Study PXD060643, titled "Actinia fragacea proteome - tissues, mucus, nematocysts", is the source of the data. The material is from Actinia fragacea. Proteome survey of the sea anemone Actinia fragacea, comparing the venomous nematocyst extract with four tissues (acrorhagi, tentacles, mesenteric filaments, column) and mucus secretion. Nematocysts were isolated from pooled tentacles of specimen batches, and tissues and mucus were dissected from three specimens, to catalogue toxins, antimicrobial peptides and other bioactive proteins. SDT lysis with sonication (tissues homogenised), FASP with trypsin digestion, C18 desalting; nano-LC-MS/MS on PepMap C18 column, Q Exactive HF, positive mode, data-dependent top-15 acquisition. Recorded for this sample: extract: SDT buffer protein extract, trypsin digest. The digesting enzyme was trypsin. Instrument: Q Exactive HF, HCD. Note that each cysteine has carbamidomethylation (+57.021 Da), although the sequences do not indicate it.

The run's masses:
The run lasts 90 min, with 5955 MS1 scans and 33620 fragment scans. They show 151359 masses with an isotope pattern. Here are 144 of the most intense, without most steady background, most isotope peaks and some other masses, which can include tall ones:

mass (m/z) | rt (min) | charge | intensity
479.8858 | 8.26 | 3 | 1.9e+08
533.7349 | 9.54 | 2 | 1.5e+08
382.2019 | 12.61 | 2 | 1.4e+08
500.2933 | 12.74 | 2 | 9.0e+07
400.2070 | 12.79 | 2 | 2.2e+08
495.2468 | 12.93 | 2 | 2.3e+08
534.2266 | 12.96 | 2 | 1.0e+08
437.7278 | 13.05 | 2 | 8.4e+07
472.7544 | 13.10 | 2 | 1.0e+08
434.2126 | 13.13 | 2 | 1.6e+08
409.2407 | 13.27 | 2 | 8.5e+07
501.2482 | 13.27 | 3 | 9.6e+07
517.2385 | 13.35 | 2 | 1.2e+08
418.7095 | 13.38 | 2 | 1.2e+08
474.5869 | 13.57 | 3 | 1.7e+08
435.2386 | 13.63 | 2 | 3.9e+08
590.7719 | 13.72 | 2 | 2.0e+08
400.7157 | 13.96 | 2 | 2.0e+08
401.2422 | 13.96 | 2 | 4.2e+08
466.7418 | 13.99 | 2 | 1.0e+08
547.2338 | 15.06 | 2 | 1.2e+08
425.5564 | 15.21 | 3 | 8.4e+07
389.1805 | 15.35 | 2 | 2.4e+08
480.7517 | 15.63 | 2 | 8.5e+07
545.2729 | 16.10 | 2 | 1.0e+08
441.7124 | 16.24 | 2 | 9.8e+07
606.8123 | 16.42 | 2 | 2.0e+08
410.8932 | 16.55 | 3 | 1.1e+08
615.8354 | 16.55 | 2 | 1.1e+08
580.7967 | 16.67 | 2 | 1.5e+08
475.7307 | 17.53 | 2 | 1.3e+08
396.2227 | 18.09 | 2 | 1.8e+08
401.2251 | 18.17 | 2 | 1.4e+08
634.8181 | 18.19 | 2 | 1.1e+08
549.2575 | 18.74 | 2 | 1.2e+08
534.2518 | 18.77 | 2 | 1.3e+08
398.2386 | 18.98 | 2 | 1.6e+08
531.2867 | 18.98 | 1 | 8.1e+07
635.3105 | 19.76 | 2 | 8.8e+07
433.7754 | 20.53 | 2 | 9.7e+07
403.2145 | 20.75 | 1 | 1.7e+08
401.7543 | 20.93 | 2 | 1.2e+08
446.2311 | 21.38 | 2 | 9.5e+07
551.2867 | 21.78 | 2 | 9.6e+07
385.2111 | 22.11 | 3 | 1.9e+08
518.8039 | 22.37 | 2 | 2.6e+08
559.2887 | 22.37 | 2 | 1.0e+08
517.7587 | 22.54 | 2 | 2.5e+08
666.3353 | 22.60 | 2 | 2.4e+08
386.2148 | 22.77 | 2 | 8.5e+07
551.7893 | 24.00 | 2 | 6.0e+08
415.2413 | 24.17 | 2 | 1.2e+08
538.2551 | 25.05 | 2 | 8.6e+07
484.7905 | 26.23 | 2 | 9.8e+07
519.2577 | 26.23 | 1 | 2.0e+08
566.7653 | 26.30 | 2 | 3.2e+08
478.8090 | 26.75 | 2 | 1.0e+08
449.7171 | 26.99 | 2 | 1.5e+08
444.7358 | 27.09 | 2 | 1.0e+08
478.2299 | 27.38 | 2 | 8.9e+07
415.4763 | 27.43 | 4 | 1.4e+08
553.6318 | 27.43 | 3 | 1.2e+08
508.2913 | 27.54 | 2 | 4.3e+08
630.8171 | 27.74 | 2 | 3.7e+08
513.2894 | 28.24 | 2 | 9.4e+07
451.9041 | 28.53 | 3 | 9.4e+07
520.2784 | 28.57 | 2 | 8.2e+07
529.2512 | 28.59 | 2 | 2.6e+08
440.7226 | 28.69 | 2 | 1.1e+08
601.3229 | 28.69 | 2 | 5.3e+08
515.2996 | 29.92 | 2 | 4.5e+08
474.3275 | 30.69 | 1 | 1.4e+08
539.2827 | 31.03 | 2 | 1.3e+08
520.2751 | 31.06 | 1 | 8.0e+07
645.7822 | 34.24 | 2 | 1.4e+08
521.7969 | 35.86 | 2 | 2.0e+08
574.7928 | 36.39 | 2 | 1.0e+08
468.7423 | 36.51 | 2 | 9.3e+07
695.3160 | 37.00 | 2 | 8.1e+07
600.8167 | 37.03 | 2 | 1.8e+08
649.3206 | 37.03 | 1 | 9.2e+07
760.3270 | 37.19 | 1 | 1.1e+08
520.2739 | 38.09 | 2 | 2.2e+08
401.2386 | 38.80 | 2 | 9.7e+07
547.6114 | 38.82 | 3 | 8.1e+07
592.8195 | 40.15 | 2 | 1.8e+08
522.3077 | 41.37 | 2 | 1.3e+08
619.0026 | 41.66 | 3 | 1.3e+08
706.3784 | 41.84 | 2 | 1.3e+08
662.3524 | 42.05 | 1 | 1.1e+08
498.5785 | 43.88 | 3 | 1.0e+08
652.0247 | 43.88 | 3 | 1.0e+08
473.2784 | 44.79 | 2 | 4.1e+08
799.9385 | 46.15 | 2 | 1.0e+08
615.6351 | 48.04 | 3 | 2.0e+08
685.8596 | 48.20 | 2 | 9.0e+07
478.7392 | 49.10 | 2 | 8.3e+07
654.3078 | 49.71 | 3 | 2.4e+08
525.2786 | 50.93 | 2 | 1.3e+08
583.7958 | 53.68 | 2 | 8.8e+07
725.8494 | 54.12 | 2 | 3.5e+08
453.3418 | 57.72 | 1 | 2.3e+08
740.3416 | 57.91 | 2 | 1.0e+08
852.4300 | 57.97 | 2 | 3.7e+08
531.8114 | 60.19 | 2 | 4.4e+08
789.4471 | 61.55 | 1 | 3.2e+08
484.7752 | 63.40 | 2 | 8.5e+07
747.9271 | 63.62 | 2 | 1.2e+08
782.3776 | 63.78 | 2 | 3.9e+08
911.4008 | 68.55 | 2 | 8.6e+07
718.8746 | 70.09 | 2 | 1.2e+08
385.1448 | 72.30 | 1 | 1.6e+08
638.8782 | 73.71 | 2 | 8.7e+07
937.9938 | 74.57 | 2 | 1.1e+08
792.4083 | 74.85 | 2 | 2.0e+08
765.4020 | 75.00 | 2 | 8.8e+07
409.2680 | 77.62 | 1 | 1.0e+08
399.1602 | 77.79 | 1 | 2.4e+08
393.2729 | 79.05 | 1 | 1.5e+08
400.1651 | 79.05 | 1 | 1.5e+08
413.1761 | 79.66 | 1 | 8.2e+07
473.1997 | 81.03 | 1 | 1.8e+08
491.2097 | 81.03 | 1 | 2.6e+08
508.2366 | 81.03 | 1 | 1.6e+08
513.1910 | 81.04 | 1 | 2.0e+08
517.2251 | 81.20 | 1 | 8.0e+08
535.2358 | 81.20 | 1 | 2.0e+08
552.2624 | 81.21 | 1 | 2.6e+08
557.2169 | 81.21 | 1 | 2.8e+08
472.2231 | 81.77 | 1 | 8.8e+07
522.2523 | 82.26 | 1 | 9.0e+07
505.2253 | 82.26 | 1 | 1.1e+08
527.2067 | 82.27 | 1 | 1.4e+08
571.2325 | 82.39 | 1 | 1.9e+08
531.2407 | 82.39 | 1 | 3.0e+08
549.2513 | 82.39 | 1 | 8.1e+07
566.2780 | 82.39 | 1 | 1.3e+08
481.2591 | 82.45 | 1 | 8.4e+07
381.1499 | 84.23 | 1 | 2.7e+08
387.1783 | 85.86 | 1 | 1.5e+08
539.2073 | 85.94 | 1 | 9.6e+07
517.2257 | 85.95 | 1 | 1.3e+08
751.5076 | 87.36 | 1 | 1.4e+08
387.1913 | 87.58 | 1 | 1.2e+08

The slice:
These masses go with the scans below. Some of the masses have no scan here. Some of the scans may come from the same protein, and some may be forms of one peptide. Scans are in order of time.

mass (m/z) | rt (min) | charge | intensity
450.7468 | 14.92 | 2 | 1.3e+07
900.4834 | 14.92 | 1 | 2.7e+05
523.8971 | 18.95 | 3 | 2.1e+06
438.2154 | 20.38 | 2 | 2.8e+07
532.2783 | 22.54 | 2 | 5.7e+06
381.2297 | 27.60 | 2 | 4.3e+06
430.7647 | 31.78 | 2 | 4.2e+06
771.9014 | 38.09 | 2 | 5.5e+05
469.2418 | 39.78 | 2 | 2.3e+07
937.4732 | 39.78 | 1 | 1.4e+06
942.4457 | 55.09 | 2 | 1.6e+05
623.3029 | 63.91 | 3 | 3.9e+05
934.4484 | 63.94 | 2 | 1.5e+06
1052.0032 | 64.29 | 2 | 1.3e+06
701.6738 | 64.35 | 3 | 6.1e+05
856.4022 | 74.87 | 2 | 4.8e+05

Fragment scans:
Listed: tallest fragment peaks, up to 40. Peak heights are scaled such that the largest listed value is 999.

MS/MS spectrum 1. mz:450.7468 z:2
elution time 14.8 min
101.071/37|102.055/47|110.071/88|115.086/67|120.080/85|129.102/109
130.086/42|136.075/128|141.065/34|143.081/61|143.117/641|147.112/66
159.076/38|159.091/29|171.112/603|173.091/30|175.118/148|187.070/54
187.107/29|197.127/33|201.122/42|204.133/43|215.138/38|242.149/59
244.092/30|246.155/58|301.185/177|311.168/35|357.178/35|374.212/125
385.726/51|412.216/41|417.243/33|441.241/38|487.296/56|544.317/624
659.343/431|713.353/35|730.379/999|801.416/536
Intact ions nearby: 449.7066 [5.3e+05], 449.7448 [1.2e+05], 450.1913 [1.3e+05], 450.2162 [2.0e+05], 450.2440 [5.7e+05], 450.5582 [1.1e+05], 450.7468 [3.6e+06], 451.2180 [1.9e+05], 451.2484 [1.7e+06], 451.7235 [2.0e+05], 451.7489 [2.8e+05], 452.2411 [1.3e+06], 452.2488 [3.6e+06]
Likeliest peptide: VAADGLQAR, firm
Ion assignments: Imm-Q (101.071) | AA-CO internal (115.086) | AA internal (143.081) | a2 (143.117) | AD-CO internal (159.076) | b2 (171.112) | y1 (175.118) | AD internal (187.070) | b3 (242.149) | ADG internal (244.092) | y2 (246.155) | b4 (357.178) | y3 (374.212) | y4 (487.296) | y5 (544.317) | y6 (659.343) | y7-NH3 (713.353) | y7 (730.379) | y8 (801.416)

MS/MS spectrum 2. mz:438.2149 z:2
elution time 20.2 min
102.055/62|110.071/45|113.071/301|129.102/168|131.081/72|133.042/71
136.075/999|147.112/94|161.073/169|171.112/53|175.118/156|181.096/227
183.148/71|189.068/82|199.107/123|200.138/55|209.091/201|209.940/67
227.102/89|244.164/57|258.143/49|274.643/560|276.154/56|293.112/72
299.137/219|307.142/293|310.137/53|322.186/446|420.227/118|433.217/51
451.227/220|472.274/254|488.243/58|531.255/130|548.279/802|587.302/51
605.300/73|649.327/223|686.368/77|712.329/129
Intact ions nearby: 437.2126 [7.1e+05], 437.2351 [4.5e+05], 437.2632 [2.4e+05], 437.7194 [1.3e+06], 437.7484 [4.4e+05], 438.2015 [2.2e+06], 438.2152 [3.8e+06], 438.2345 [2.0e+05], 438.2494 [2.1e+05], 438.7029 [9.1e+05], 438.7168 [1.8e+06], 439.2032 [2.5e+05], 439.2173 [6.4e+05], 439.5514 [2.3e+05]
Likeliest peptide: EPTPEFR, firm
Ion assignments: a1 (102.055) | y1 (175.118) | a2 (199.107) | b2-H2O (209.091) | b2 (227.102) | y4(2+) (274.643) | b3-H2O (310.137) | y2 (322.186) | y3-H2O (433.217) | y3 (451.227) | y4-NH3 (531.255) | y4 (548.279) | y5 (649.327)

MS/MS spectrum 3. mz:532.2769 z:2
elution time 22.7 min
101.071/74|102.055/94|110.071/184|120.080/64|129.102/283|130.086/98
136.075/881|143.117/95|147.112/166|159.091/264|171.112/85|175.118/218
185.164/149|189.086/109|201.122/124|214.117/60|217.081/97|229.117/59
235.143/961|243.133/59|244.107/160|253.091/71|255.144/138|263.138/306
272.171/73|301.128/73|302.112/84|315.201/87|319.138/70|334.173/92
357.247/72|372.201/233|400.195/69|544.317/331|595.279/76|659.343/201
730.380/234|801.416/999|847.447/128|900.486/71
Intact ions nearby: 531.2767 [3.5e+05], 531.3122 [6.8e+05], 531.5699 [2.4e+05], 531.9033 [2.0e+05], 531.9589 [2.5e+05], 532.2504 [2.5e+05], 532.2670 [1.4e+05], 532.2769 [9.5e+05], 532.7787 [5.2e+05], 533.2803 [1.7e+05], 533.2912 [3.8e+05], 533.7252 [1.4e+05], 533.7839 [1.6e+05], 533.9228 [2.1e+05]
Against scan 1, this peptide measures about 163.06 Da heavier. Shared peaks include that scan's y1, y5, y6, y7 and y8. Shifted by that mass: that scan's b2 to 334.173 (b3 here).
Likeliest peptide: YVAADGLQAR, firm
Ion assignments: Imm-Q (101.071) | Imm-Y (136.075) | VA-CO internal (143.117) | VA internal (171.112) | y1 (175.118) | a2 (235.143) | b2 (263.138) | b3 (334.173) | y5 (544.317) | y6 (659.343) | y7 (730.380) | y8 (801.416) | y9 (900.486)

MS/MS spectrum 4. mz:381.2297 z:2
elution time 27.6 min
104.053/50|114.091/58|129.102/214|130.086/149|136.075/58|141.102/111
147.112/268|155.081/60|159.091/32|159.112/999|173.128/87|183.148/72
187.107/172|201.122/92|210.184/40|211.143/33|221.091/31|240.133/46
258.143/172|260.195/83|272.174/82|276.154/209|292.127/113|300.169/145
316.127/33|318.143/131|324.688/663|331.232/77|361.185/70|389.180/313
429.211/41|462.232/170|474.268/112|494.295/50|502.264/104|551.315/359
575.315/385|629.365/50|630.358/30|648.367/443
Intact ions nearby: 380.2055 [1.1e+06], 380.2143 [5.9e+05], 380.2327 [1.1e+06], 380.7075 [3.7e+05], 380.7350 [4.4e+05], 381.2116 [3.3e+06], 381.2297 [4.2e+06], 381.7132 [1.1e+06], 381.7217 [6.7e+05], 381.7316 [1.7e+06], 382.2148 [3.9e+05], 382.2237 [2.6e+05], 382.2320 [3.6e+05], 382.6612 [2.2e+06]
Likeliest peptide: LPGYALK, firm
Ion assignments: y1-H2O (129.102) | y1-NH3 (130.086) | Imm-Y (136.075) | y1 (147.112) | a2 (183.148) | b2 (211.143) | y2 (260.195) | GYA internal (292.127) | PGY internal (318.143) | y6(2+) (324.688) | y3 (331.232) | PGYA internal (389.180) | a5 (474.268) | y4 (494.295) | b5 (502.264) | y5 (551.315) | y6 (648.367)

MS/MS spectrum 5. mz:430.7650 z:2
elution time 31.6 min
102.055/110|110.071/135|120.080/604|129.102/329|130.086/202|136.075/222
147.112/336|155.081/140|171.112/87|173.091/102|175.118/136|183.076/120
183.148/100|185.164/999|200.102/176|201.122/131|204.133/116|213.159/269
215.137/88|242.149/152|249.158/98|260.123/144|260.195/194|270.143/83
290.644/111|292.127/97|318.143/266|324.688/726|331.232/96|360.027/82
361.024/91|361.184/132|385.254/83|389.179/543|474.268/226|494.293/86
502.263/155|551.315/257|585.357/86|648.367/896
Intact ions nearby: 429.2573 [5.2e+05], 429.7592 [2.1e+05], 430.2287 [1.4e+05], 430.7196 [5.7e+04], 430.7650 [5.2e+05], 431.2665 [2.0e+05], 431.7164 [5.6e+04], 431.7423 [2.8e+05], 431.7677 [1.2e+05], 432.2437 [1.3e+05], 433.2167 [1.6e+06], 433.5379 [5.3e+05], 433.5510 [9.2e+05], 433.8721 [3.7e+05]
Against scan 4, this peptide measures about 99.07 Da heavier. The peaks in common include scan 4's y1, y2, y3, y4, y5, y6 and y6(2+).
Likeliest peptide: VLPGYALK, firm
Ion assignments: y1-H2O (129.102) | y1-NH3 (130.086) | Imm-Y (136.075) | y1 (147.112) | PG internal (155.081) | a2 (185.164) | b2 (213.159) | y2 (260.195) | GYA internal (292.127) | PGY internal (318.143) | y6(2+) (324.688) | y3 (331.232) | PGYA internal (389.179) | y4 (494.293) | PGYAL internal (502.263) | y5 (551.315) | y6 (648.367)

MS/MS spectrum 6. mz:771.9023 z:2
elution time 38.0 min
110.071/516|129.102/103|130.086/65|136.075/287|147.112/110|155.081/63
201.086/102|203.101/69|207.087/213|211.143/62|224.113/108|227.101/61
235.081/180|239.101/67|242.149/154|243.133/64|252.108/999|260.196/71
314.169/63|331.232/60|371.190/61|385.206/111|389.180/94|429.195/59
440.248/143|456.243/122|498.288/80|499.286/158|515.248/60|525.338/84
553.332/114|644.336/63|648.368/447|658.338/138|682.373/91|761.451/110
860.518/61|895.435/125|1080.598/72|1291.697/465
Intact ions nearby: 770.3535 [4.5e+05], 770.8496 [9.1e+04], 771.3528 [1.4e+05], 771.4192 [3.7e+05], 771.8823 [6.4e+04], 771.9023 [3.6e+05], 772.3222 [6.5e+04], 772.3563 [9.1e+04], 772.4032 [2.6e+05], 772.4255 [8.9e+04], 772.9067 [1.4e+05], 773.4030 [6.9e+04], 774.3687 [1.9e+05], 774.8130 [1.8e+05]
Against scan 5, this peptide measures about 682.27 Da heavier. The peaks in common include scan 5's y1, y2, y3 and y6. Shifted by that mass: that scan's b2 to 895.435 (b8 here).
Likeliest peptide: HNPNGYVLPGYALK, firm
Ion assignments: Imm-H (110.071) | y1-H2O (129.102) | y1-NH3 (130.086) | Imm-Y (136.075) | y1 (147.112) | PG internal (155.081) | LP internal (211.143) | a2 (224.113) | b2-NH3 (235.081) | b2 (252.108) | y2 (260.196) | y3 (331.232) | PGYA internal (389.180) | PNGYVL internal (644.336) | y6 (648.368) | y7 (761.451) | y8 (860.518) | b8 (895.435) | y10 (1080.598) | y12 (1291.697)

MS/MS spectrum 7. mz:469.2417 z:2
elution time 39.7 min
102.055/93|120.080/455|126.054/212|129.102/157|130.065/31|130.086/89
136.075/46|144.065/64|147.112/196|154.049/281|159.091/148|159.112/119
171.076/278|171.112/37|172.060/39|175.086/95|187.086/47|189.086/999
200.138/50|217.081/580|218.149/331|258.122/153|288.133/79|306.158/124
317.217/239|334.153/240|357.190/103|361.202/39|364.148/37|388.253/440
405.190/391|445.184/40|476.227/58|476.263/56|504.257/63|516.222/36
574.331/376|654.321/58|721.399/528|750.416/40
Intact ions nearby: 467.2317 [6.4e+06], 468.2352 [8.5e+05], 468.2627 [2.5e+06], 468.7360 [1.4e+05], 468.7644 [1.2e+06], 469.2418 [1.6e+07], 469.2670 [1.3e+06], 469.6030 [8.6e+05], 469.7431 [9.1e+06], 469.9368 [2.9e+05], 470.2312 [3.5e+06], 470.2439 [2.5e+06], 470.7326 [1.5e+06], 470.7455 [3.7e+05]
Likeliest peptide: SEFWAVAK, firm
Ion assignments: Imm-E (102.055) | Imm-F (120.080) | y1-H2O (129.102) | y1-NH3 (130.086) | y1 (147.112) | Imm-W (159.091) | AV internal (171.112) | a2 (189.086) | y2-H2O (200.138) | b2 (217.081) | y2 (218.149) | WA internal (258.122) | FW-CO internal (306.158) | y3 (317.217) | FW internal (334.153) | WAV internal (357.190) | y6(2+) (361.202) | b3 (364.148) | y4 (388.253) | FWA internal (405.190) | FWAV internal (504.257) | y5 (574.331) | y6 (721.399)

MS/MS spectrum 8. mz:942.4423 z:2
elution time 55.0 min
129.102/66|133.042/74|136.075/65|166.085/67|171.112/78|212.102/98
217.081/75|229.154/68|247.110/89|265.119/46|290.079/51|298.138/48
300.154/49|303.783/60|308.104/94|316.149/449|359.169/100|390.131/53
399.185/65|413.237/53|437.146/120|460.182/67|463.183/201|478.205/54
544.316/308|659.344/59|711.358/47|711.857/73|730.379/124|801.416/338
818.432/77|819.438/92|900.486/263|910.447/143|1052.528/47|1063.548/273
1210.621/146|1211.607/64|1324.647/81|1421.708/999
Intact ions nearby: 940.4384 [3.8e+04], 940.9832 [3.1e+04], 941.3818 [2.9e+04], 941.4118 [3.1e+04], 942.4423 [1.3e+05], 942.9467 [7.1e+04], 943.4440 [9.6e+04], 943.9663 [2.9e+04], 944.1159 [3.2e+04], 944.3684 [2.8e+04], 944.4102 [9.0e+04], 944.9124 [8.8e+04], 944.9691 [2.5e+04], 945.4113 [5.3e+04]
Compared with scan 3, the neutral mass is about 820.33 Da heavier. Shared peaks include that scan's y5, y6, y7, y8 and y9.
Likeliest peptide: TDVM(+15.99)PNFYVAADGLQAR, good
Ion assignments: Imm-Y (136.075) | VA internal (171.112) | PN internal (212.102) | b2 (217.081) | VM(+15.99) internal (247.110) | b3-H2O (298.138) | b3 (316.149) | PNF internal (359.169) | b4-CH4SO (399.185) | b4 (463.183) | y5 (544.316) | y6 (659.344) | y13(2+) (711.358) | y13(2+) M+1 (711.857) | y7 (730.379) | y8 (801.416) | y9 (900.486) | precursor-CH4SO(2+) (910.447) | y10 (1063.548) | y11 (1210.621) | y12 (1324.647) | y13 (1421.708)

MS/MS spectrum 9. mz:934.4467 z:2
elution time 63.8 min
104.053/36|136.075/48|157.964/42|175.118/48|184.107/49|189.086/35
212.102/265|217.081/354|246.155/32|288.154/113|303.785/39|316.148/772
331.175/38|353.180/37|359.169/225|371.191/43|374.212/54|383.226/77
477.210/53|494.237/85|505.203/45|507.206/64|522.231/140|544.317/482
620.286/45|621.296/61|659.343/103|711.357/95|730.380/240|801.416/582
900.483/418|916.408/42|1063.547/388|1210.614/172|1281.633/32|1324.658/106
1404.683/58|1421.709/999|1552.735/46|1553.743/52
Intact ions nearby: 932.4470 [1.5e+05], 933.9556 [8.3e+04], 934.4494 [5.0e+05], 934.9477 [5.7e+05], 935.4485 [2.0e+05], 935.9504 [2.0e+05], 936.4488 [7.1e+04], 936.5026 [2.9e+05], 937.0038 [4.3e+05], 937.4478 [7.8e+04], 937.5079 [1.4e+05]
Compared with scan 8, the neutral mass is about 15.99 Da lighter. Recurring here: scan 8's y7, y8, y9, y10, y11, y12, y13 and y13(2+).
Likeliest peptide: TDVMPNFYVAADGLQAR, firm
Ion assignments: Imm-M (104.053) | Imm-Y (136.075) | y1 (175.118) | PN-CO internal (184.107) | a2 (189.086) | PN internal (212.102) | b2 (217.081) | y2 (246.155) | a3 (288.154) | b3 (316.148) | PNF internal (359.169) | y3 (374.212) | PNFY internal (522.231) | y5 (544.317) | PNFYV internal (621.296) | y6 (659.343) | y13(2+) (711.357) | y7 (730.380) | y8 (801.416) | y9 (900.483) | y10 (1063.547) | y11 (1210.614) | y12 (1324.658) | y13-NH3 (1404.683) | y13 (1421.709) | y14 (1552.735) | y14 M+1 (1553.743)

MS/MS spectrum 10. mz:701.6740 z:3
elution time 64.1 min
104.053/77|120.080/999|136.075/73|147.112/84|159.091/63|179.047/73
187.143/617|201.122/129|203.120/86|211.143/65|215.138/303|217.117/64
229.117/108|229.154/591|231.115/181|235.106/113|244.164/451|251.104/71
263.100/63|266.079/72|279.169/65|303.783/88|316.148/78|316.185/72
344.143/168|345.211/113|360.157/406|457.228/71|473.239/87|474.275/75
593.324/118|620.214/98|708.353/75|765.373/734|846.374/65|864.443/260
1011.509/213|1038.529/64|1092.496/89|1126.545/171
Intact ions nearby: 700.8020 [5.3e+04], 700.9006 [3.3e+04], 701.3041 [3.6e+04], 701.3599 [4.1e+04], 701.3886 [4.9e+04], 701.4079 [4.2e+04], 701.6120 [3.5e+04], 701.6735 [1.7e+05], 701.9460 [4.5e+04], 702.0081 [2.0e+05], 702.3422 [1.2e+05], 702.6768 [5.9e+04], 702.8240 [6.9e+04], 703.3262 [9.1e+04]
Likeliest peptide: TITSTSGESLDFVGDFTTPK, firm
Ion assignments: Imm-F (120.080) | y1 (147.112) | a2 (187.143) | SL internal (201.122) | b2 (215.138) | LD internal (229.117) | DF-CO internal (235.106) | y2 (244.164) | DF internal (263.100) | SLD internal (316.148) | b3 (316.185) | y3 (345.211) | y5 (593.324) | y6 (708.353) | y7 (765.373) | b9-H2O (846.374) | y8 (864.443) | y9 (1011.509) | b11 (1092.496) | y10 (1126.545)

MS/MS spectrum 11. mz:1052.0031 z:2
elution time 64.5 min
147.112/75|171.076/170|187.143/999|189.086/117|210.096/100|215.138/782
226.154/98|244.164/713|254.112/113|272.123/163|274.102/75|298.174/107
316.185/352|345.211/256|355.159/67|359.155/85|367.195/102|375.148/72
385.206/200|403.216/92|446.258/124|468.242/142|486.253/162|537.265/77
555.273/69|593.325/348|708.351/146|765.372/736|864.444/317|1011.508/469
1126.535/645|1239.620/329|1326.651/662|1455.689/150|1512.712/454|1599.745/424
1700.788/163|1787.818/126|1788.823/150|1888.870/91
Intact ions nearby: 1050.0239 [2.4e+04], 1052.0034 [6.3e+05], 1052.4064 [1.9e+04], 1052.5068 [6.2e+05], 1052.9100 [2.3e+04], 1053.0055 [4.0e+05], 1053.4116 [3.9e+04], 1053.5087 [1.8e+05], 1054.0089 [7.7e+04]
Same neutral mass as scan 10, in a different charge state and at about the same time. Shared peaks include scan 10's y2, y3, y5, y6, y7, y8, y9 and y10.
Likeliest peptide: TITSTSGESLDFVGDFTTPK, firm
Ion assignments: y1 (147.112) | TS-H2O internal (171.076) | a2 (187.143) | TS internal (189.086) | b2 (215.138) | y2-H2O (226.154) | y2 (244.164) | VGD internal (272.123) | SGE internal (274.102) | b3-H2O (298.174) | b3 (316.185) | y3 (345.211) | TSGE internal (375.148) | b4-H2O (385.206) | b4 (403.216) | y4 (446.258) | b5-H2O (486.253) | y5 (593.325) | y6 (708.351) | y7 (765.372) | y8 (864.444) | y9 (1011.508) | y10 (1126.535) | y11 (1239.620) | y12 (1326.651) | y13 (1455.689) | y14 (1512.712) | y15 (1599.745) | y16 (1700.788) | y17 (1787.818) | y17 M+1 (1788.823) | y18 (1888.870)

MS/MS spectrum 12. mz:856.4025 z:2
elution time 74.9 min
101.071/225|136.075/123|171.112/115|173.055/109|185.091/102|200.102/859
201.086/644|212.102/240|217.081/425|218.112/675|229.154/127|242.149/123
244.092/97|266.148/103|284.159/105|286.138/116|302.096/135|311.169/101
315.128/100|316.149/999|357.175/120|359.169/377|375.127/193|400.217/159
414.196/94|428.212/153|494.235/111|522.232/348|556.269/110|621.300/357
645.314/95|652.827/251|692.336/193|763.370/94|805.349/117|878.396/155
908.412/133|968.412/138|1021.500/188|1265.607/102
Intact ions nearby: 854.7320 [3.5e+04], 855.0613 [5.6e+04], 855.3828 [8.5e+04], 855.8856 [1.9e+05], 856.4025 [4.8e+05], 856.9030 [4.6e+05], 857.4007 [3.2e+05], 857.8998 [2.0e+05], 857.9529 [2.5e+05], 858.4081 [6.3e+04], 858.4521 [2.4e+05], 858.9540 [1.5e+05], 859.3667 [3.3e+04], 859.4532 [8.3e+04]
Compared with scan 9, the neutral mass is about 156.09 Da lighter. The peaks in common include scan 9's b2 and b3. Shifted by that mass: that scan's y8 to 645.314 (y7 here), y13 to 1265.607 (y12 here).
Likeliest peptide: TDVMPNFYVAADGLQA, good
Ion assignments: Imm-Q (101.071) | Imm-Y (136.075) | y2-H2O (200.102) | y2-NH3 (201.086) | b2 (217.081) | y2 (218.112) | VAA internal (242.149) | ADG internal (244.092) | DGL internal (286.138) | AADG internal (315.128) | b3 (316.149) | VAAD internal (357.175) | PNF internal (359.169) | DGLQ internal (414.196) | PNFY internal (522.232) | y6-H2O (556.269) | PNFYV internal (621.300) | y7 (645.314) | PNFYVA internal (692.336) | b7 (805.349) | b8 (968.412) | y12 (1265.607)

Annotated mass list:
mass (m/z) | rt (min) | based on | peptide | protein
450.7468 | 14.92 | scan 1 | VAADGLQAR | beta-N-acetylhexosaminidase (A0A6P8IF06)
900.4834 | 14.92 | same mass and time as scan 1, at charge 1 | VAADGLQAR | beta-N-acetylhexosaminidase (A0A6P8IF06)
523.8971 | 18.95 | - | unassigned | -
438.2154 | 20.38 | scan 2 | EPTPEFR | beta-N-acetylhexosaminidase (A0A6P8IF06)
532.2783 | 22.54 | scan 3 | YVAADGLQAR | beta-N-acetylhexosaminidase (A0A6P8IF06)
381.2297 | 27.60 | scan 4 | LPGYALK | beta-N-acetylhexosaminidase (A0A6P8IF06)
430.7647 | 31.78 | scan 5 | VLPGYALK | beta-N-acetylhexosaminidase (A0A6P8IF06)
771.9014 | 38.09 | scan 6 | HNPNGYVLPGYALK | beta-N-acetylhexosaminidase (A0A6P8IF06)
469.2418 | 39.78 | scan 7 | SEFWAVAK | beta-N-acetylhexosaminidase (A0A6P8IF06)
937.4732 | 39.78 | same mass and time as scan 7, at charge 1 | SEFWAVAK | beta-N-acetylhexosaminidase (A0A6P8IF06)
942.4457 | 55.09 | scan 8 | TDVM(+15.99)PNFYVAADGLQAR | beta-N-acetylhexosaminidase (A0A6P8IF06)
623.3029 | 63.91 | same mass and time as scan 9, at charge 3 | TDVMPNFYVAADGLQAR | beta-N-acetylhexosaminidase (A0A6P8IF06)
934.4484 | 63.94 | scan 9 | TDVMPNFYVAADGLQAR | beta-N-acetylhexosaminidase (A0A6P8IF06)
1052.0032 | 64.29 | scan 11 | TITSTSGESLDFVGDFTTPK | beta-N-acetylhexosaminidase (A0A6P8IF06)
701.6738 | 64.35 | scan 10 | TITSTSGESLDFVGDFTTPK | beta-N-acetylhexosaminidase (A0A6P8IF06)
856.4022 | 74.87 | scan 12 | TDVMPNFYVAADGLQA | beta-N-acetylhexosaminidase (A0A6P8IF06)

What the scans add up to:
- Scans 1, 2, 3, 4, 5, 6, 7, 8, 9, 10, 11 and 12: 10 peptides of beta-N-acetylhexosaminidase (LOC116300351, A0A6P8IF06, Actinia tenebrosa). These scans cover residues 87-100, 112-118 and 132-176 of its 1791 residues.